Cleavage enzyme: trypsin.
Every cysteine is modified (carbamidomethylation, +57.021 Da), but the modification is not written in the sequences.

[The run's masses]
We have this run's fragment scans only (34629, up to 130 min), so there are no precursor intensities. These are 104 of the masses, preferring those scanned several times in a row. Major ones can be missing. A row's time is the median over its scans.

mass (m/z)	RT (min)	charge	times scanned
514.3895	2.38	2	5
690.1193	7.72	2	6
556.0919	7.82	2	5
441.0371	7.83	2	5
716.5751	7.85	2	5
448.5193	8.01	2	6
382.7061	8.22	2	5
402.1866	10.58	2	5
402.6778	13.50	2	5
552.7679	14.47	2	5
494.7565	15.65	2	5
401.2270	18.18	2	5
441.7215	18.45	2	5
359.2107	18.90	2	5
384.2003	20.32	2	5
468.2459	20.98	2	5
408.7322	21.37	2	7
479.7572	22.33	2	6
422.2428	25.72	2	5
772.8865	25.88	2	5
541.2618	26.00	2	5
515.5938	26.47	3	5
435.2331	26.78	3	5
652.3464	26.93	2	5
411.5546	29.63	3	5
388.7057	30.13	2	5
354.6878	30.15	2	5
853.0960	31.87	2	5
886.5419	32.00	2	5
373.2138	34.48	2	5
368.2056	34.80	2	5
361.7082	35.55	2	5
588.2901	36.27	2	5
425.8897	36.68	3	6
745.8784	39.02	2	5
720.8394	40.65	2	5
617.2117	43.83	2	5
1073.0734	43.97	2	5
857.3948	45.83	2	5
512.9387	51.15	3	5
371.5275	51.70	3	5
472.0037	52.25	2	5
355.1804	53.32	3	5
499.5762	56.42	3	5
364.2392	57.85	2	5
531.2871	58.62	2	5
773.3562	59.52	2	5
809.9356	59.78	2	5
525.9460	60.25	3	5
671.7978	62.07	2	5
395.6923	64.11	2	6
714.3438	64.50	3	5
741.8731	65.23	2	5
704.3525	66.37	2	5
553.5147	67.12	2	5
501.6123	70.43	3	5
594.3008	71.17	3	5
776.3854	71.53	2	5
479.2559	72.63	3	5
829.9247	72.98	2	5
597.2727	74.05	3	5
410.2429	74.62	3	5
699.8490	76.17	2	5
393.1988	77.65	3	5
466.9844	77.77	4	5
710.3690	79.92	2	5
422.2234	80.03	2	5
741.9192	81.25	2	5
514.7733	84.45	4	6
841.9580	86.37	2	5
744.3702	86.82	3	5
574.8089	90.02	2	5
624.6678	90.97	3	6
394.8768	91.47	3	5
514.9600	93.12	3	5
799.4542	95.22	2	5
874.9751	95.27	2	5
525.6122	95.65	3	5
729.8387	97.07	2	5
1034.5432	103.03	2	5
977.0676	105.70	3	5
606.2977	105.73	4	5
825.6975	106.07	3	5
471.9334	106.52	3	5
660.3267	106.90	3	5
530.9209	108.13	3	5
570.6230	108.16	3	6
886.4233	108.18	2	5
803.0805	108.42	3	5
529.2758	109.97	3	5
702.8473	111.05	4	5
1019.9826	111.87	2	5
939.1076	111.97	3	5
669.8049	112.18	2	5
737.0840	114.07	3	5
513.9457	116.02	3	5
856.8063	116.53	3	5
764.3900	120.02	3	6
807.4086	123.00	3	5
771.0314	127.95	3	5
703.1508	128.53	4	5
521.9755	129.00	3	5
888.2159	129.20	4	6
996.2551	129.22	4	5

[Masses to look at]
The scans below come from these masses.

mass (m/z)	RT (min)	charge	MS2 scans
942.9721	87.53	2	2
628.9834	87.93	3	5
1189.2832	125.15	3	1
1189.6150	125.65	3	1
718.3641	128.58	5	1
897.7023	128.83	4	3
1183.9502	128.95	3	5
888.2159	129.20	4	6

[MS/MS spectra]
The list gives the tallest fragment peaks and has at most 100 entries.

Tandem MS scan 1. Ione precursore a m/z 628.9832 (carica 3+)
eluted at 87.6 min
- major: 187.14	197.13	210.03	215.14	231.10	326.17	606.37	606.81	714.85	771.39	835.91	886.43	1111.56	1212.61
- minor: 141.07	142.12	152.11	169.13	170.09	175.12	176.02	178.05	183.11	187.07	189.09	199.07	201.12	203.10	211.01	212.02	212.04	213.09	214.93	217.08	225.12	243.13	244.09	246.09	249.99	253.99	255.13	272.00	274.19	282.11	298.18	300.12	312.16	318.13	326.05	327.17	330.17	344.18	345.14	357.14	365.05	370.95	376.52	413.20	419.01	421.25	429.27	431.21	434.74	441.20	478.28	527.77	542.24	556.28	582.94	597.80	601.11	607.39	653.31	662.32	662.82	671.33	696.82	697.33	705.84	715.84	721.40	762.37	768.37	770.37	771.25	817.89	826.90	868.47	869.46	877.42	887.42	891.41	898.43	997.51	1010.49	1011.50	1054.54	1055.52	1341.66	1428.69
Peptide candidates:
#1 ITEISETGGEFDKGFVR (prob. 99%)
Marked peaks:
y1: 175.12
int. IS-18: 183.11
int. GE: 187.07
a2: 187.14
int. SE-28: 189.09
b2-18: 197.13
int. SE-18: 199.07
int. IS: 201.12
int. TE-28: 203.10
int. TE-18: 213.09
b2: 215.14
int. SE: 217.08
int. TE: 231.10
int. GGE: 244.09
y2: 274.19
int. SET-18: 300.12
int. EIS-18: 312.16
int. SET: 318.13
b3-18: 326.17
int. EIS: 330.17
b3: 344.18
int. ETGG: 345.14
y3: 421.25
int. TEIS: 431.21
y7(2+): 434.74
y4: 478.28
y9(2+): 527.77
y10(2+): 556.28
y11-18(2+): 597.80
y5: 606.37
y11(2+): 606.81
y12-18(2+): 662.32
y12-17(2+): 662.82
y12(2+): 671.33
y13-18(2+): 705.84
y13(2+): 714.85
y6: 721.40
y14-18(2+): 762.37
y14(2+): 771.39
y15-18(2+): 826.90
y15(2+): 835.91
y7: 868.47
y16-18(2+): 877.42
y16(2+): 886.43
y8: 997.51
y9: 1054.54
y10: 1111.56
y11: 1212.61
y12: 1341.66
y13: 1428.69

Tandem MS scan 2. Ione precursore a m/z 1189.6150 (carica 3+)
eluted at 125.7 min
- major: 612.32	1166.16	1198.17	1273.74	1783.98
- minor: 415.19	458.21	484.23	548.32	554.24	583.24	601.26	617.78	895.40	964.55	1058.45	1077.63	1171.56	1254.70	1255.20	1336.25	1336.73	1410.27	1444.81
Peptide candidates:
#1 LGEDADFFYLPPM[+15.9949]AAKPELGNPVLGGGTLFTIAK as its M+1 isotope (prob. 85%)
Marked peaks:
b4: 415.19
int. PPM[+15.9949]AA: 484.23
b6-18: 583.24
b6: 601.26
int. PPM[+15.9949]AAK: 612.32
b8: 895.40
y10: 964.55
b9: 1058.45
y11: 1077.63
y24-64(2+): 1166.16
y24(2+): 1198.17
y25(2+): 1254.70
y25(2+) iso1: 1255.20
y13: 1273.74
y26(2+): 1336.25
y15: 1444.81
y18: 1783.98

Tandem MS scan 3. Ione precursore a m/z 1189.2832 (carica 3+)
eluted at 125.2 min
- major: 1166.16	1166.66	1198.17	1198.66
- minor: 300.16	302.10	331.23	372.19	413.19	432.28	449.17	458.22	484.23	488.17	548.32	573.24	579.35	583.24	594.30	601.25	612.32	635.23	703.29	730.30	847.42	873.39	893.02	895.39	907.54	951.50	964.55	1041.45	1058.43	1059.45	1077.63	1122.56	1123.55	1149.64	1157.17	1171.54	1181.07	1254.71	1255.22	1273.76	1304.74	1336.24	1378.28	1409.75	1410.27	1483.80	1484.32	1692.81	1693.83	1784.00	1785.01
Peptide candidates:
#1 LGEDADFFYLPPM[+15.9949]AAKPELGNPVLGGGTLFTIAK (prob. 90%)
Marked peaks:
b3: 300.16
int. GED: 302.10
y3: 331.23
int. PPM[+15.9949]A: 413.19
y4: 432.28
int. DADF: 449.17
int. PPM[+15.9949]AA: 484.23
int. DFFY: 573.24
y5: 579.35
b6-18: 583.24
b6: 601.25
int. PPM[+15.9949]AAK: 612.32
b7-18: 730.30
b8: 895.39
y9: 907.54
y10: 964.55
y11: 1077.63
y23(2+): 1149.64
y24-64(2+): 1166.16
y24-64(2+) iso1: 1166.66
b10: 1171.54
y24(2+): 1198.17
y24(2+) iso1: 1198.66
y25(2+): 1254.71
y25(2+) iso1: 1255.22
y13: 1273.76
y26(2+): 1336.24
y18: 1784.00
y18 iso1: 1785.01

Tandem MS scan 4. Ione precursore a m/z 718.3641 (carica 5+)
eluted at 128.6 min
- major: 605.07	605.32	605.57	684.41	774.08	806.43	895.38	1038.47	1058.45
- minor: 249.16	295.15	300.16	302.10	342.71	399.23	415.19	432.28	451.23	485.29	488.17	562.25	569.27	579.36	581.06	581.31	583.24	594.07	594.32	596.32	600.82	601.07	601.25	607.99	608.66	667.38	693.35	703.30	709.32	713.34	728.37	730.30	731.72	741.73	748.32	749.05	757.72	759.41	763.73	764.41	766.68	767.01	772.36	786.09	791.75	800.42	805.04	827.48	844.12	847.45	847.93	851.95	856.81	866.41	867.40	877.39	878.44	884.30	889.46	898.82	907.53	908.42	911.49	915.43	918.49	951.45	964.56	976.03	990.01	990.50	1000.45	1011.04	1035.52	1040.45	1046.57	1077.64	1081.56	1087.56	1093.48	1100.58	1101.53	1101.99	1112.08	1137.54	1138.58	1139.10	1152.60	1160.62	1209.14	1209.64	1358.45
Compared with scan 3, the neutral mass is about 21.96 Da heavier. Recurring here: scan 3's b3, b6, b8, y4, y5, y9, y10 and y11. Shifted by that mass, divided by the ion's charge: scan 3's y23(2+) to 1160.62, y24(2+) to 1209.14.
Peptide candidates:
#1 LGEDADFFYLPPMAAKPELGNPVLGGGTLFTIAK + a potassium ion in place of a proton (+37.956 Da) (site open) (prob. 90%)
Marked peaks:
int. FF: 295.15
b3: 300.16
int. GED: 302.10
b4: 415.19
y4: 432.28
y5: 579.36
b6-18: 583.24
int. PPMAAK: 596.32
b6: 601.25
b7-18: 730.30
y22(3+): 741.73
b7: 748.32
y23(3+): 774.08
y24(3+): 806.43
y25(3+): 844.12
a8: 867.40
b8-18: 877.39
b8: 895.38
y9: 907.53
y18(2+): 911.49
y10: 964.56
y20(2+): 1011.04
b9-18: 1040.45
y21(2+): 1046.57
b9: 1058.45
y11: 1077.64
y22(2+): 1112.08
y23(2+): 1160.62
y24(2+): 1209.14
y24(2+) iso1: 1209.64

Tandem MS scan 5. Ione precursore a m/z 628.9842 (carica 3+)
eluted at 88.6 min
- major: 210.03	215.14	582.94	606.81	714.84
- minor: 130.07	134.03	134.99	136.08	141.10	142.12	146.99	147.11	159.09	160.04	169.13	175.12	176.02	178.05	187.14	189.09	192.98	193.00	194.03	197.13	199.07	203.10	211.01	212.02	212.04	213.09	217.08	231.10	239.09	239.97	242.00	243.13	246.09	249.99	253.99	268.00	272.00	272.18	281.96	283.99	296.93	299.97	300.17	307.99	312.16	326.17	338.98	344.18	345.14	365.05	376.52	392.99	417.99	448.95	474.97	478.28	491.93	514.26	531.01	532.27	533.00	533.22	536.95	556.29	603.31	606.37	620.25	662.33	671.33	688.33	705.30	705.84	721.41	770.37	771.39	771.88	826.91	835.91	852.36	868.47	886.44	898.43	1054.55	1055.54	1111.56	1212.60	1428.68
The same precursor as scan 1. Shared peaks include that scan's y11, y11(2+), y12(2+), y13, y13(2+), y14(2+), y15(2+) and y16(2+).
Peptide candidates:
#1 ITEISETGGEFDKGFVR (prob. 99%)
Marked peaks:
y1: 175.12
a2: 187.14
int. SE-28: 189.09
b2-18: 197.13
int. SE-18: 199.07
int. TE-28: 203.10
int. TE-18: 213.09
b2: 215.14
int. SE: 217.08
int. TE: 231.10
int. EI: 243.13
b3-18: 326.17
b3: 344.18
int. ETGG: 345.14
y4: 478.28
y10(2+): 556.29
y5: 606.37
y11(2+): 606.81
y12-18(2+): 662.33
y12(2+): 671.33
y13-18(2+): 705.84
y13(2+): 714.84
y14(2+): 771.39
y15-18(2+): 826.91
y15(2+): 835.91
y7: 868.47
y16(2+): 886.44
y9: 1054.55
y10: 1111.56
y11: 1212.60
y13: 1428.68

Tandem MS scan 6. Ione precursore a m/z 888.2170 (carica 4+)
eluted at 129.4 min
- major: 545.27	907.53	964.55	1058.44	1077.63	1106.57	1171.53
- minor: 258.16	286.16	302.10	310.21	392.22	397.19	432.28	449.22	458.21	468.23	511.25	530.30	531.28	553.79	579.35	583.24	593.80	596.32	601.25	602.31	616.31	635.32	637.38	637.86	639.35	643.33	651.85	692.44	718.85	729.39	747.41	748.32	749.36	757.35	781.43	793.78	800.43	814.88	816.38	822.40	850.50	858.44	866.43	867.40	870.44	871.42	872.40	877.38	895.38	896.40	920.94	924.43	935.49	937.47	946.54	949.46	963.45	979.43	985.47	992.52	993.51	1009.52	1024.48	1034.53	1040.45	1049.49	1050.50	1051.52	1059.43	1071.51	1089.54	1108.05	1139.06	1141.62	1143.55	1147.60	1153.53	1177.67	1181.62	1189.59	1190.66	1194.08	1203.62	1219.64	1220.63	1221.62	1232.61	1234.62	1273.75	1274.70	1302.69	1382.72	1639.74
Against scan 3, this peptide measures about 15.99 Da lighter. Shared peaks include that scan's b8, b10, y4, y5, y9, y10, y11 and y13. Shifted by that mass, divided by the ion's charge: that scan's y23(2+) to 1141.62.
Peptide candidates:
#1 LGEDADFFYLPPMAAKPELGNPVLGGGTLFTIAK (prob. 90%)
Marked peaks:
int. GED: 302.10
int. PVL: 310.21
int. PPMA: 397.19
y4: 432.28
int. FFY: 458.21
int. PPMAA: 468.23
int. PELGN: 511.25
y5: 579.35
b6-18: 583.24
int. PPMAAK: 596.32
b6: 601.25
y13(2+): 637.38
y6: 692.44
b7: 748.32
y24(3+): 793.78
y8: 850.50
b8-18: 877.38
b8: 895.38
y9: 907.53
y10-18: 946.54
y10: 964.55
b9-18: 1040.45
b9: 1058.44
y11: 1077.63
b21(2+): 1139.06
y23(2+): 1141.62
b10-18: 1153.53
b10: 1171.53
y13: 1273.75

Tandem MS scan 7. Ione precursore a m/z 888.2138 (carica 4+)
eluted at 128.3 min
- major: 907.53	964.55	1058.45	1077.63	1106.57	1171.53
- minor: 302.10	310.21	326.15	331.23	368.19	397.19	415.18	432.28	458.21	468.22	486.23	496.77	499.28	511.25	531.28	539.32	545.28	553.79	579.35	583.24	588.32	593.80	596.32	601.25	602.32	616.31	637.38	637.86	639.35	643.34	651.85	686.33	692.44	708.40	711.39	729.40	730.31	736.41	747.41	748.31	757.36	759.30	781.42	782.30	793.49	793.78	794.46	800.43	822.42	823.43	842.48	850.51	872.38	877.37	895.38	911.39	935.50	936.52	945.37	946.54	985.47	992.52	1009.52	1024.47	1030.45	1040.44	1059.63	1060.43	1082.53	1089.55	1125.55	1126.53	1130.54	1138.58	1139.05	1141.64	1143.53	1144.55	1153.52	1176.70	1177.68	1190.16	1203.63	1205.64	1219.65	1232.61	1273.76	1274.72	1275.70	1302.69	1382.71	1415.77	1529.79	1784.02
Same precursor as scan 6. Shared peaks include that scan's y8, y9, y10, y11, y13, y13(2+), y23(2+) and y24(3+).
Peptide candidates:
#1 LGEDADFFYLPPMAAKPELGNPVLGGGTLFTIAK (prob. 99%)
Marked peaks:
int. GED: 302.10
int. PVL: 310.21
int. PPM: 326.15
y3: 331.23
int. GNPV: 368.19
int. PPMA: 397.19
b4: 415.18
y4: 432.28
int. FFY: 458.21
b5: 486.23
int. PELGN: 511.25
y11(2+): 539.32
y5: 579.35
b6-18: 583.24
int. PPMAAK: 596.32
b6: 601.25
y13(2+): 637.38
y6: 692.44
b7-18: 730.31
b7: 748.31
y7: 793.49
y24(3+): 793.78
y8: 850.51
b8-18: 877.37
b8: 895.38
y9: 907.53
y10-18: 946.54
y10: 964.55
a9: 1030.45
b9-18: 1040.44
b9: 1058.45
y11-18: 1059.63
y11: 1077.63
b21-17(2+): 1130.54
b21(2+): 1139.05
y23(2+): 1141.64
b10-18: 1153.52
b10: 1171.53
y12: 1176.70
y24(2+): 1190.16
y13: 1273.76
y18: 1784.02

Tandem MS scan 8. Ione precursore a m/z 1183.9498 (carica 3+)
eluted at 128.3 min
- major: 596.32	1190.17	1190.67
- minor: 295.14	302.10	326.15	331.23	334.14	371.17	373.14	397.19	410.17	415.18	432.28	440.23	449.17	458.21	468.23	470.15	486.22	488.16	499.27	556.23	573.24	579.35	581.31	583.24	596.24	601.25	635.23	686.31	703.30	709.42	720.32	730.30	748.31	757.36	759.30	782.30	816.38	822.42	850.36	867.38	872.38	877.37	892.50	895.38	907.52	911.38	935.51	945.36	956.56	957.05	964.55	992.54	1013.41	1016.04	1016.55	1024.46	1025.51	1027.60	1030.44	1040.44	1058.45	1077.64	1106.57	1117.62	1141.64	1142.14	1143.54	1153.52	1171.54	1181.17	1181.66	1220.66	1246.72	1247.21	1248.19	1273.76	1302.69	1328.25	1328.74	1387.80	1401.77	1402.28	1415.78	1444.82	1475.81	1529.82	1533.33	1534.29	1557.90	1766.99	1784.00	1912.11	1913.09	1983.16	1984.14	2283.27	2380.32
The same neutral mass as scan 7, in a different charge state and at about the same time. The peaks in common include scan 7's y5, y9, y10, y11, y13, y18, y23(2+) and y24(2+).
Peptide candidates:
#1 LGEDADFFYLPPMAAKPELGNPVLGGGTLFTIAK (prob. 99%)
Marked peaks:
int. FF: 295.14
int. GED: 302.10
int. PPM: 326.15
y3: 331.23
int. ADF: 334.14
int. PMAA: 371.17
int. GEDA: 373.14
int. PPMA: 397.19
int. DFF: 410.17
b4: 415.18
y4: 432.28
int. DADF: 449.17
int. FFY: 458.21
int. PPMAA: 468.23
b5: 486.22
int. PMAAK: 499.27
int. DFFY: 573.24
y5: 579.35
b6-18: 583.24
int. PPMAAK: 596.32
b6: 601.25
a7: 720.32
b7-18: 730.30
b7: 748.31
b8-18: 877.37
y18(2+): 892.50
b8: 895.38
y9: 907.52
y19(2+): 956.56
y19(2+) iso1: 957.05
y10: 964.55
y21(2+): 1027.60
b9-18: 1040.44
b9: 1058.45
y11: 1077.64
y23(2+): 1141.64
y23(2+) iso1: 1142.14
a10: 1143.54
b10-18: 1153.52
b10: 1171.54
y24-18(2+): 1181.17
y24-17(2+): 1181.66
y24(2+): 1190.17
y24(2+) iso1: 1190.67
y25(2+): 1246.72
y13: 1273.76
y26(2+): 1328.25
y26(2+) iso1: 1328.74
y14: 1387.80
y27(2+): 1401.77
y27(2+) iso1: 1402.28
y15: 1444.82
y16: 1557.90
y18-17: 1766.99
y18: 1784.00
y19: 1912.11
y20: 1983.16

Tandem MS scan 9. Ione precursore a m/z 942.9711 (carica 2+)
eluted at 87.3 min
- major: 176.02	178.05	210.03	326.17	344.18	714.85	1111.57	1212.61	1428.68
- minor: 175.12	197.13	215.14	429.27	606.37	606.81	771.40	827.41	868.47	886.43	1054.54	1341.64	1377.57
The same neutral mass as scan 1, at another charge and at about the same time. Recurring here: that scan's y7, y9, y10, y11, y11(2+), y13, y13(2+) and y16(2+).
Peptide candidates:
#1 ITEISETGGEFDKGFVR (prob. 99%)
Marked peaks:
y1: 175.12
b2-18: 197.13
b2: 215.14
b3-18: 326.17
b3: 344.18
y5: 606.37
y11(2+): 606.81
y13(2+): 714.85
y7: 868.47
y16(2+): 886.43
y9: 1054.54
y10: 1111.57
y11: 1212.61
y13: 1428.68

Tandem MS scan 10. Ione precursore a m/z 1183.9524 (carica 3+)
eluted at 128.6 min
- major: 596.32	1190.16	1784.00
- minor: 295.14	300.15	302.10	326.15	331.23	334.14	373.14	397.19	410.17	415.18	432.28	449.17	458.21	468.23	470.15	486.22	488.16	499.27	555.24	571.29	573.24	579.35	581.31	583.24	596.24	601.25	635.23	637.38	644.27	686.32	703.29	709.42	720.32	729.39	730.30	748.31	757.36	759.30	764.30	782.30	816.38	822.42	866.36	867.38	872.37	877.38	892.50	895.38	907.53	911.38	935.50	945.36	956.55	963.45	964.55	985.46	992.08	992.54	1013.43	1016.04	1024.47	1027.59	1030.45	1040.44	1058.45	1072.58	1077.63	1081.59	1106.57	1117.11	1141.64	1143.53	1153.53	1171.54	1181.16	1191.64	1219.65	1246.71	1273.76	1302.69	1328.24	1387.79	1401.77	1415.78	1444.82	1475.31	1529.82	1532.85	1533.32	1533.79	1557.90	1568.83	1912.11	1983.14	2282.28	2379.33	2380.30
The same neutral mass as scan 6, at another charge. Shared peaks include that scan's y4, y5, y9, y10, y11, y13, y13(2+) and y23(2+).
Peptide candidates:
#1 LGEDADFFYLPPMAAKPELGNPVLGGGTLFTIAK (prob. 99%)
Marked peaks:
int. FF: 295.14
b3: 300.15
int. GED: 302.10
int. PPM: 326.15
y3: 331.23
int. ADF: 334.14
int. GEDA: 373.14
int. PPMA: 397.19
int. DFF: 410.17
b4: 415.18
y4: 432.28
int. DADF: 449.17
int. FFY: 458.21
int. PPMAA: 468.23
b5: 486.22
int. PMAAK: 499.27
int. FFYL: 571.29
int. DFFY: 573.24
y5: 579.35
b6-18: 583.24
int. PPMAAK: 596.32
b6: 601.25
y13(2+): 637.38
a7: 720.32
b7-18: 730.30
b7: 748.31
b8-18: 877.38
y18(2+): 892.50
b8: 895.38
y9: 907.53
y19(2+): 956.55
y10: 964.55
y20(2+): 992.08
y21(2+): 1027.59
b9-18: 1040.44
b9: 1058.45
y11: 1077.63
y23(2+): 1141.64
b10-18: 1153.53
b10: 1171.54
y24-18(2+): 1181.16
y24(2+): 1190.16
y25(2+): 1246.71
y13: 1273.76
y26(2+): 1328.24
y14: 1387.79
y27(2+): 1401.77
y15: 1444.82
y28(2+): 1475.31
y16: 1557.90
y18: 1784.00
y19: 1912.11
y20: 1983.14
y23: 2282.28
y24: 2379.33

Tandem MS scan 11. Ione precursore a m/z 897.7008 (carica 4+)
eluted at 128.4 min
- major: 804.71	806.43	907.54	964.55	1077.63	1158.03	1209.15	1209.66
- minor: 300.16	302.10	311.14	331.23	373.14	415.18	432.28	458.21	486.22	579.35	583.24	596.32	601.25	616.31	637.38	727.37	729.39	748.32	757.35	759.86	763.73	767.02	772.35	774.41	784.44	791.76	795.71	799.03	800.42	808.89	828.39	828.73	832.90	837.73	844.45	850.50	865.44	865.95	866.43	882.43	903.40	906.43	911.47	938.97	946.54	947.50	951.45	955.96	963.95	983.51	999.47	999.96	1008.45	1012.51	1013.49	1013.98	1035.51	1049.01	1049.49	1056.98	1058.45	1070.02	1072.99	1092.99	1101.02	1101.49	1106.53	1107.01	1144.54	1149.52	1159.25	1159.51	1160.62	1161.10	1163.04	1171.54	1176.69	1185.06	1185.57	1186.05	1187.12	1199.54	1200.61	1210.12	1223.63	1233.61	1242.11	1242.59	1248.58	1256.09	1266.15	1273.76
Relative to scan 6, this peptide measures about 37.94 Da heavier. Shared peaks include scan 6's y4, y5, y8, y9, y10, y11, y13 and y13(2+). Shifted by that mass, divided by the ion's charge: scan 6's b21(2+) to 1158.03, y23(2+) to 1160.62, y24(3+) to 806.43.
Peptide candidates:
#1 LGEDADFFYLPPMAAKPELGNPVLGGGTLFTIAK and a calcium ion in place of two protons (+37.947 Da), position not fixed by the fragments (prob. 90%)
Marked peaks:
b3: 300.16
int. GED: 302.10
int. FY: 311.14
y3: 331.23
int. GEDA: 373.14
b4: 415.18
y4: 432.28
b5: 486.22
y5: 579.35
b6-18: 583.24
int. PPMAAK: 596.32
b6: 601.25
y13(2+): 637.38
b7: 748.32
y24(3+): 806.43
y8: 850.50
y9: 907.54
y18(2+): 911.47
y10-18: 946.54
y27(3+): 947.50
y10: 964.55
b9: 1058.45
y11: 1077.63
b20(2+): 1101.02
b21-17(2+): 1149.52
b21(2+): 1158.03
y23(2+): 1160.62
b10: 1171.54
y12: 1176.69
y24-17(2+): 1200.61
y24(2+): 1209.15
b23(2+): 1256.09
y13: 1273.76

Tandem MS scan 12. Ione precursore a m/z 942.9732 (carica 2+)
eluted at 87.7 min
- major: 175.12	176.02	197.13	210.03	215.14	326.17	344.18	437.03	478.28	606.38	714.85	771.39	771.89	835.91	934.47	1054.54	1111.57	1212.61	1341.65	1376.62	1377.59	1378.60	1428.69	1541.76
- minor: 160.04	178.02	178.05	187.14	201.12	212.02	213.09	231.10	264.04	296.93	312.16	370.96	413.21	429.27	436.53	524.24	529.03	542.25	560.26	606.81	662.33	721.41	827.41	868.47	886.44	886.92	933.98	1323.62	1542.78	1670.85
Same neutral mass as scan 5, in a different charge state. Recurring here: scan 5's y10, y11, y11(2+), y13, y13(2+), y14(2+), y15(2+) and y16(2+).
Peptide candidates:
#1 ITEISETGGEFDKGFVR (prob. 99%)
Marked peaks:
y1: 175.12
a2: 187.14
b2-18: 197.13
int. IS: 201.12
int. TE-18: 213.09
b2: 215.14
int. TE: 231.10
b3-18: 326.17
b3: 344.18
y4: 478.28
y5: 606.38
y11(2+): 606.81
y12-18(2+): 662.33
y13(2+): 714.85
y6: 721.41
y14(2+): 771.39
y14(2+) iso1: 771.89
y15-17(2+): 827.41
y15(2+): 835.91
y7: 868.47
y16(2+): 886.44
precursor-17(2+): 934.47
y9: 1054.54
y10: 1111.57
y11: 1212.61
y12: 1341.65
y13: 1428.69
y14: 1541.76

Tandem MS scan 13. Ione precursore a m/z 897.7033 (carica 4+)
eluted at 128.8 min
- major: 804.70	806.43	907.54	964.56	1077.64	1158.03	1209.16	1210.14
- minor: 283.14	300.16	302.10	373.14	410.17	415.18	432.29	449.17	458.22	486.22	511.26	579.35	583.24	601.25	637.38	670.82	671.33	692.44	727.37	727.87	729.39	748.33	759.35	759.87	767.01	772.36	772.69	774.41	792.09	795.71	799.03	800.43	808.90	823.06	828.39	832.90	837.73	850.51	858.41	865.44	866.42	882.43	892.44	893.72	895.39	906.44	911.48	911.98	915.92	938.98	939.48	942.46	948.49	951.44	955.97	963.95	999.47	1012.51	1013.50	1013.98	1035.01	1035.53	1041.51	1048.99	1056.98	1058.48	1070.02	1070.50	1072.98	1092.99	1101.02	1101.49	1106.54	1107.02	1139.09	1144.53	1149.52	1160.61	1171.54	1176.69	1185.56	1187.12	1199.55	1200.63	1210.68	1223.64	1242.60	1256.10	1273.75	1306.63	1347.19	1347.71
Same neutral mass as scan 4, at another charge and at about the same time. The peaks in common include that scan's y5, y9, y10, y11, y18(2+), y23(2+), y24(2+) and y24(3+).
Peptide candidates:
#1 LGEDADFFYLPPMAAKPELGNPVLGGGTLFTIAK plus a potassium ion in place of a proton (+37.956 Da), site not determined (prob. 90%)
Marked peaks:
b3: 300.16
int. GED: 302.10
int. GEDA: 373.14
int. DFF: 410.17
b4: 415.18
y4: 432.29
int. DADF: 449.17
b5: 486.22
y5: 579.35
b6-18: 583.24
b6: 601.25
y13(2+): 637.38
y6: 692.44
b7: 748.33
y24(3+): 806.43
y8: 850.51
b8: 895.39
y9: 907.54
y18(2+): 911.48
y18(2+) iso1: 911.98
y10: 964.56
y11: 1077.64
b20(2+): 1101.02
b21-17(2+): 1149.52
b21(2+): 1158.03
y23(2+): 1160.61
b10: 1171.54
y12: 1176.69
y24-17(2+): 1200.63
y24(2+): 1209.16
b23(2+): 1256.10
y13: 1273.75
y26(2+): 1347.19

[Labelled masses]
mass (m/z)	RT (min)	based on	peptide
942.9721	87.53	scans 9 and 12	ITEISETGGEFDKGFVR
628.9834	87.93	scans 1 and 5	ITEISETGGEFDKGFVR
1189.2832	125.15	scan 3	LGEDADFFYLPPM[+15.9949]AAKPELGNPVLGGGTLFTIAK
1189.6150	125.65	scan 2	LGEDADFFYLPPM[+15.9949]AAKPELGNPVLGGGTLFTIAK as its M+1 isotope
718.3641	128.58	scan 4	LGEDADFFYLPPMAAKPELGNPVLGGGTLFTIAK with a potassium ion in place of a proton (+37.956 Da); the site is not settled
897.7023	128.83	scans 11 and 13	LGEDADFFYLPPMAAKPELGNPVLGGGTLFTIAK + a potassium ion in place of a proton (+37.956 Da) (site open)
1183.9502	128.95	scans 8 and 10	LGEDADFFYLPPMAAKPELGNPVLGGGTLFTIAK
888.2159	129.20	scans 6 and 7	LGEDADFFYLPPMAAKPELGNPVLGGGTLFTIAK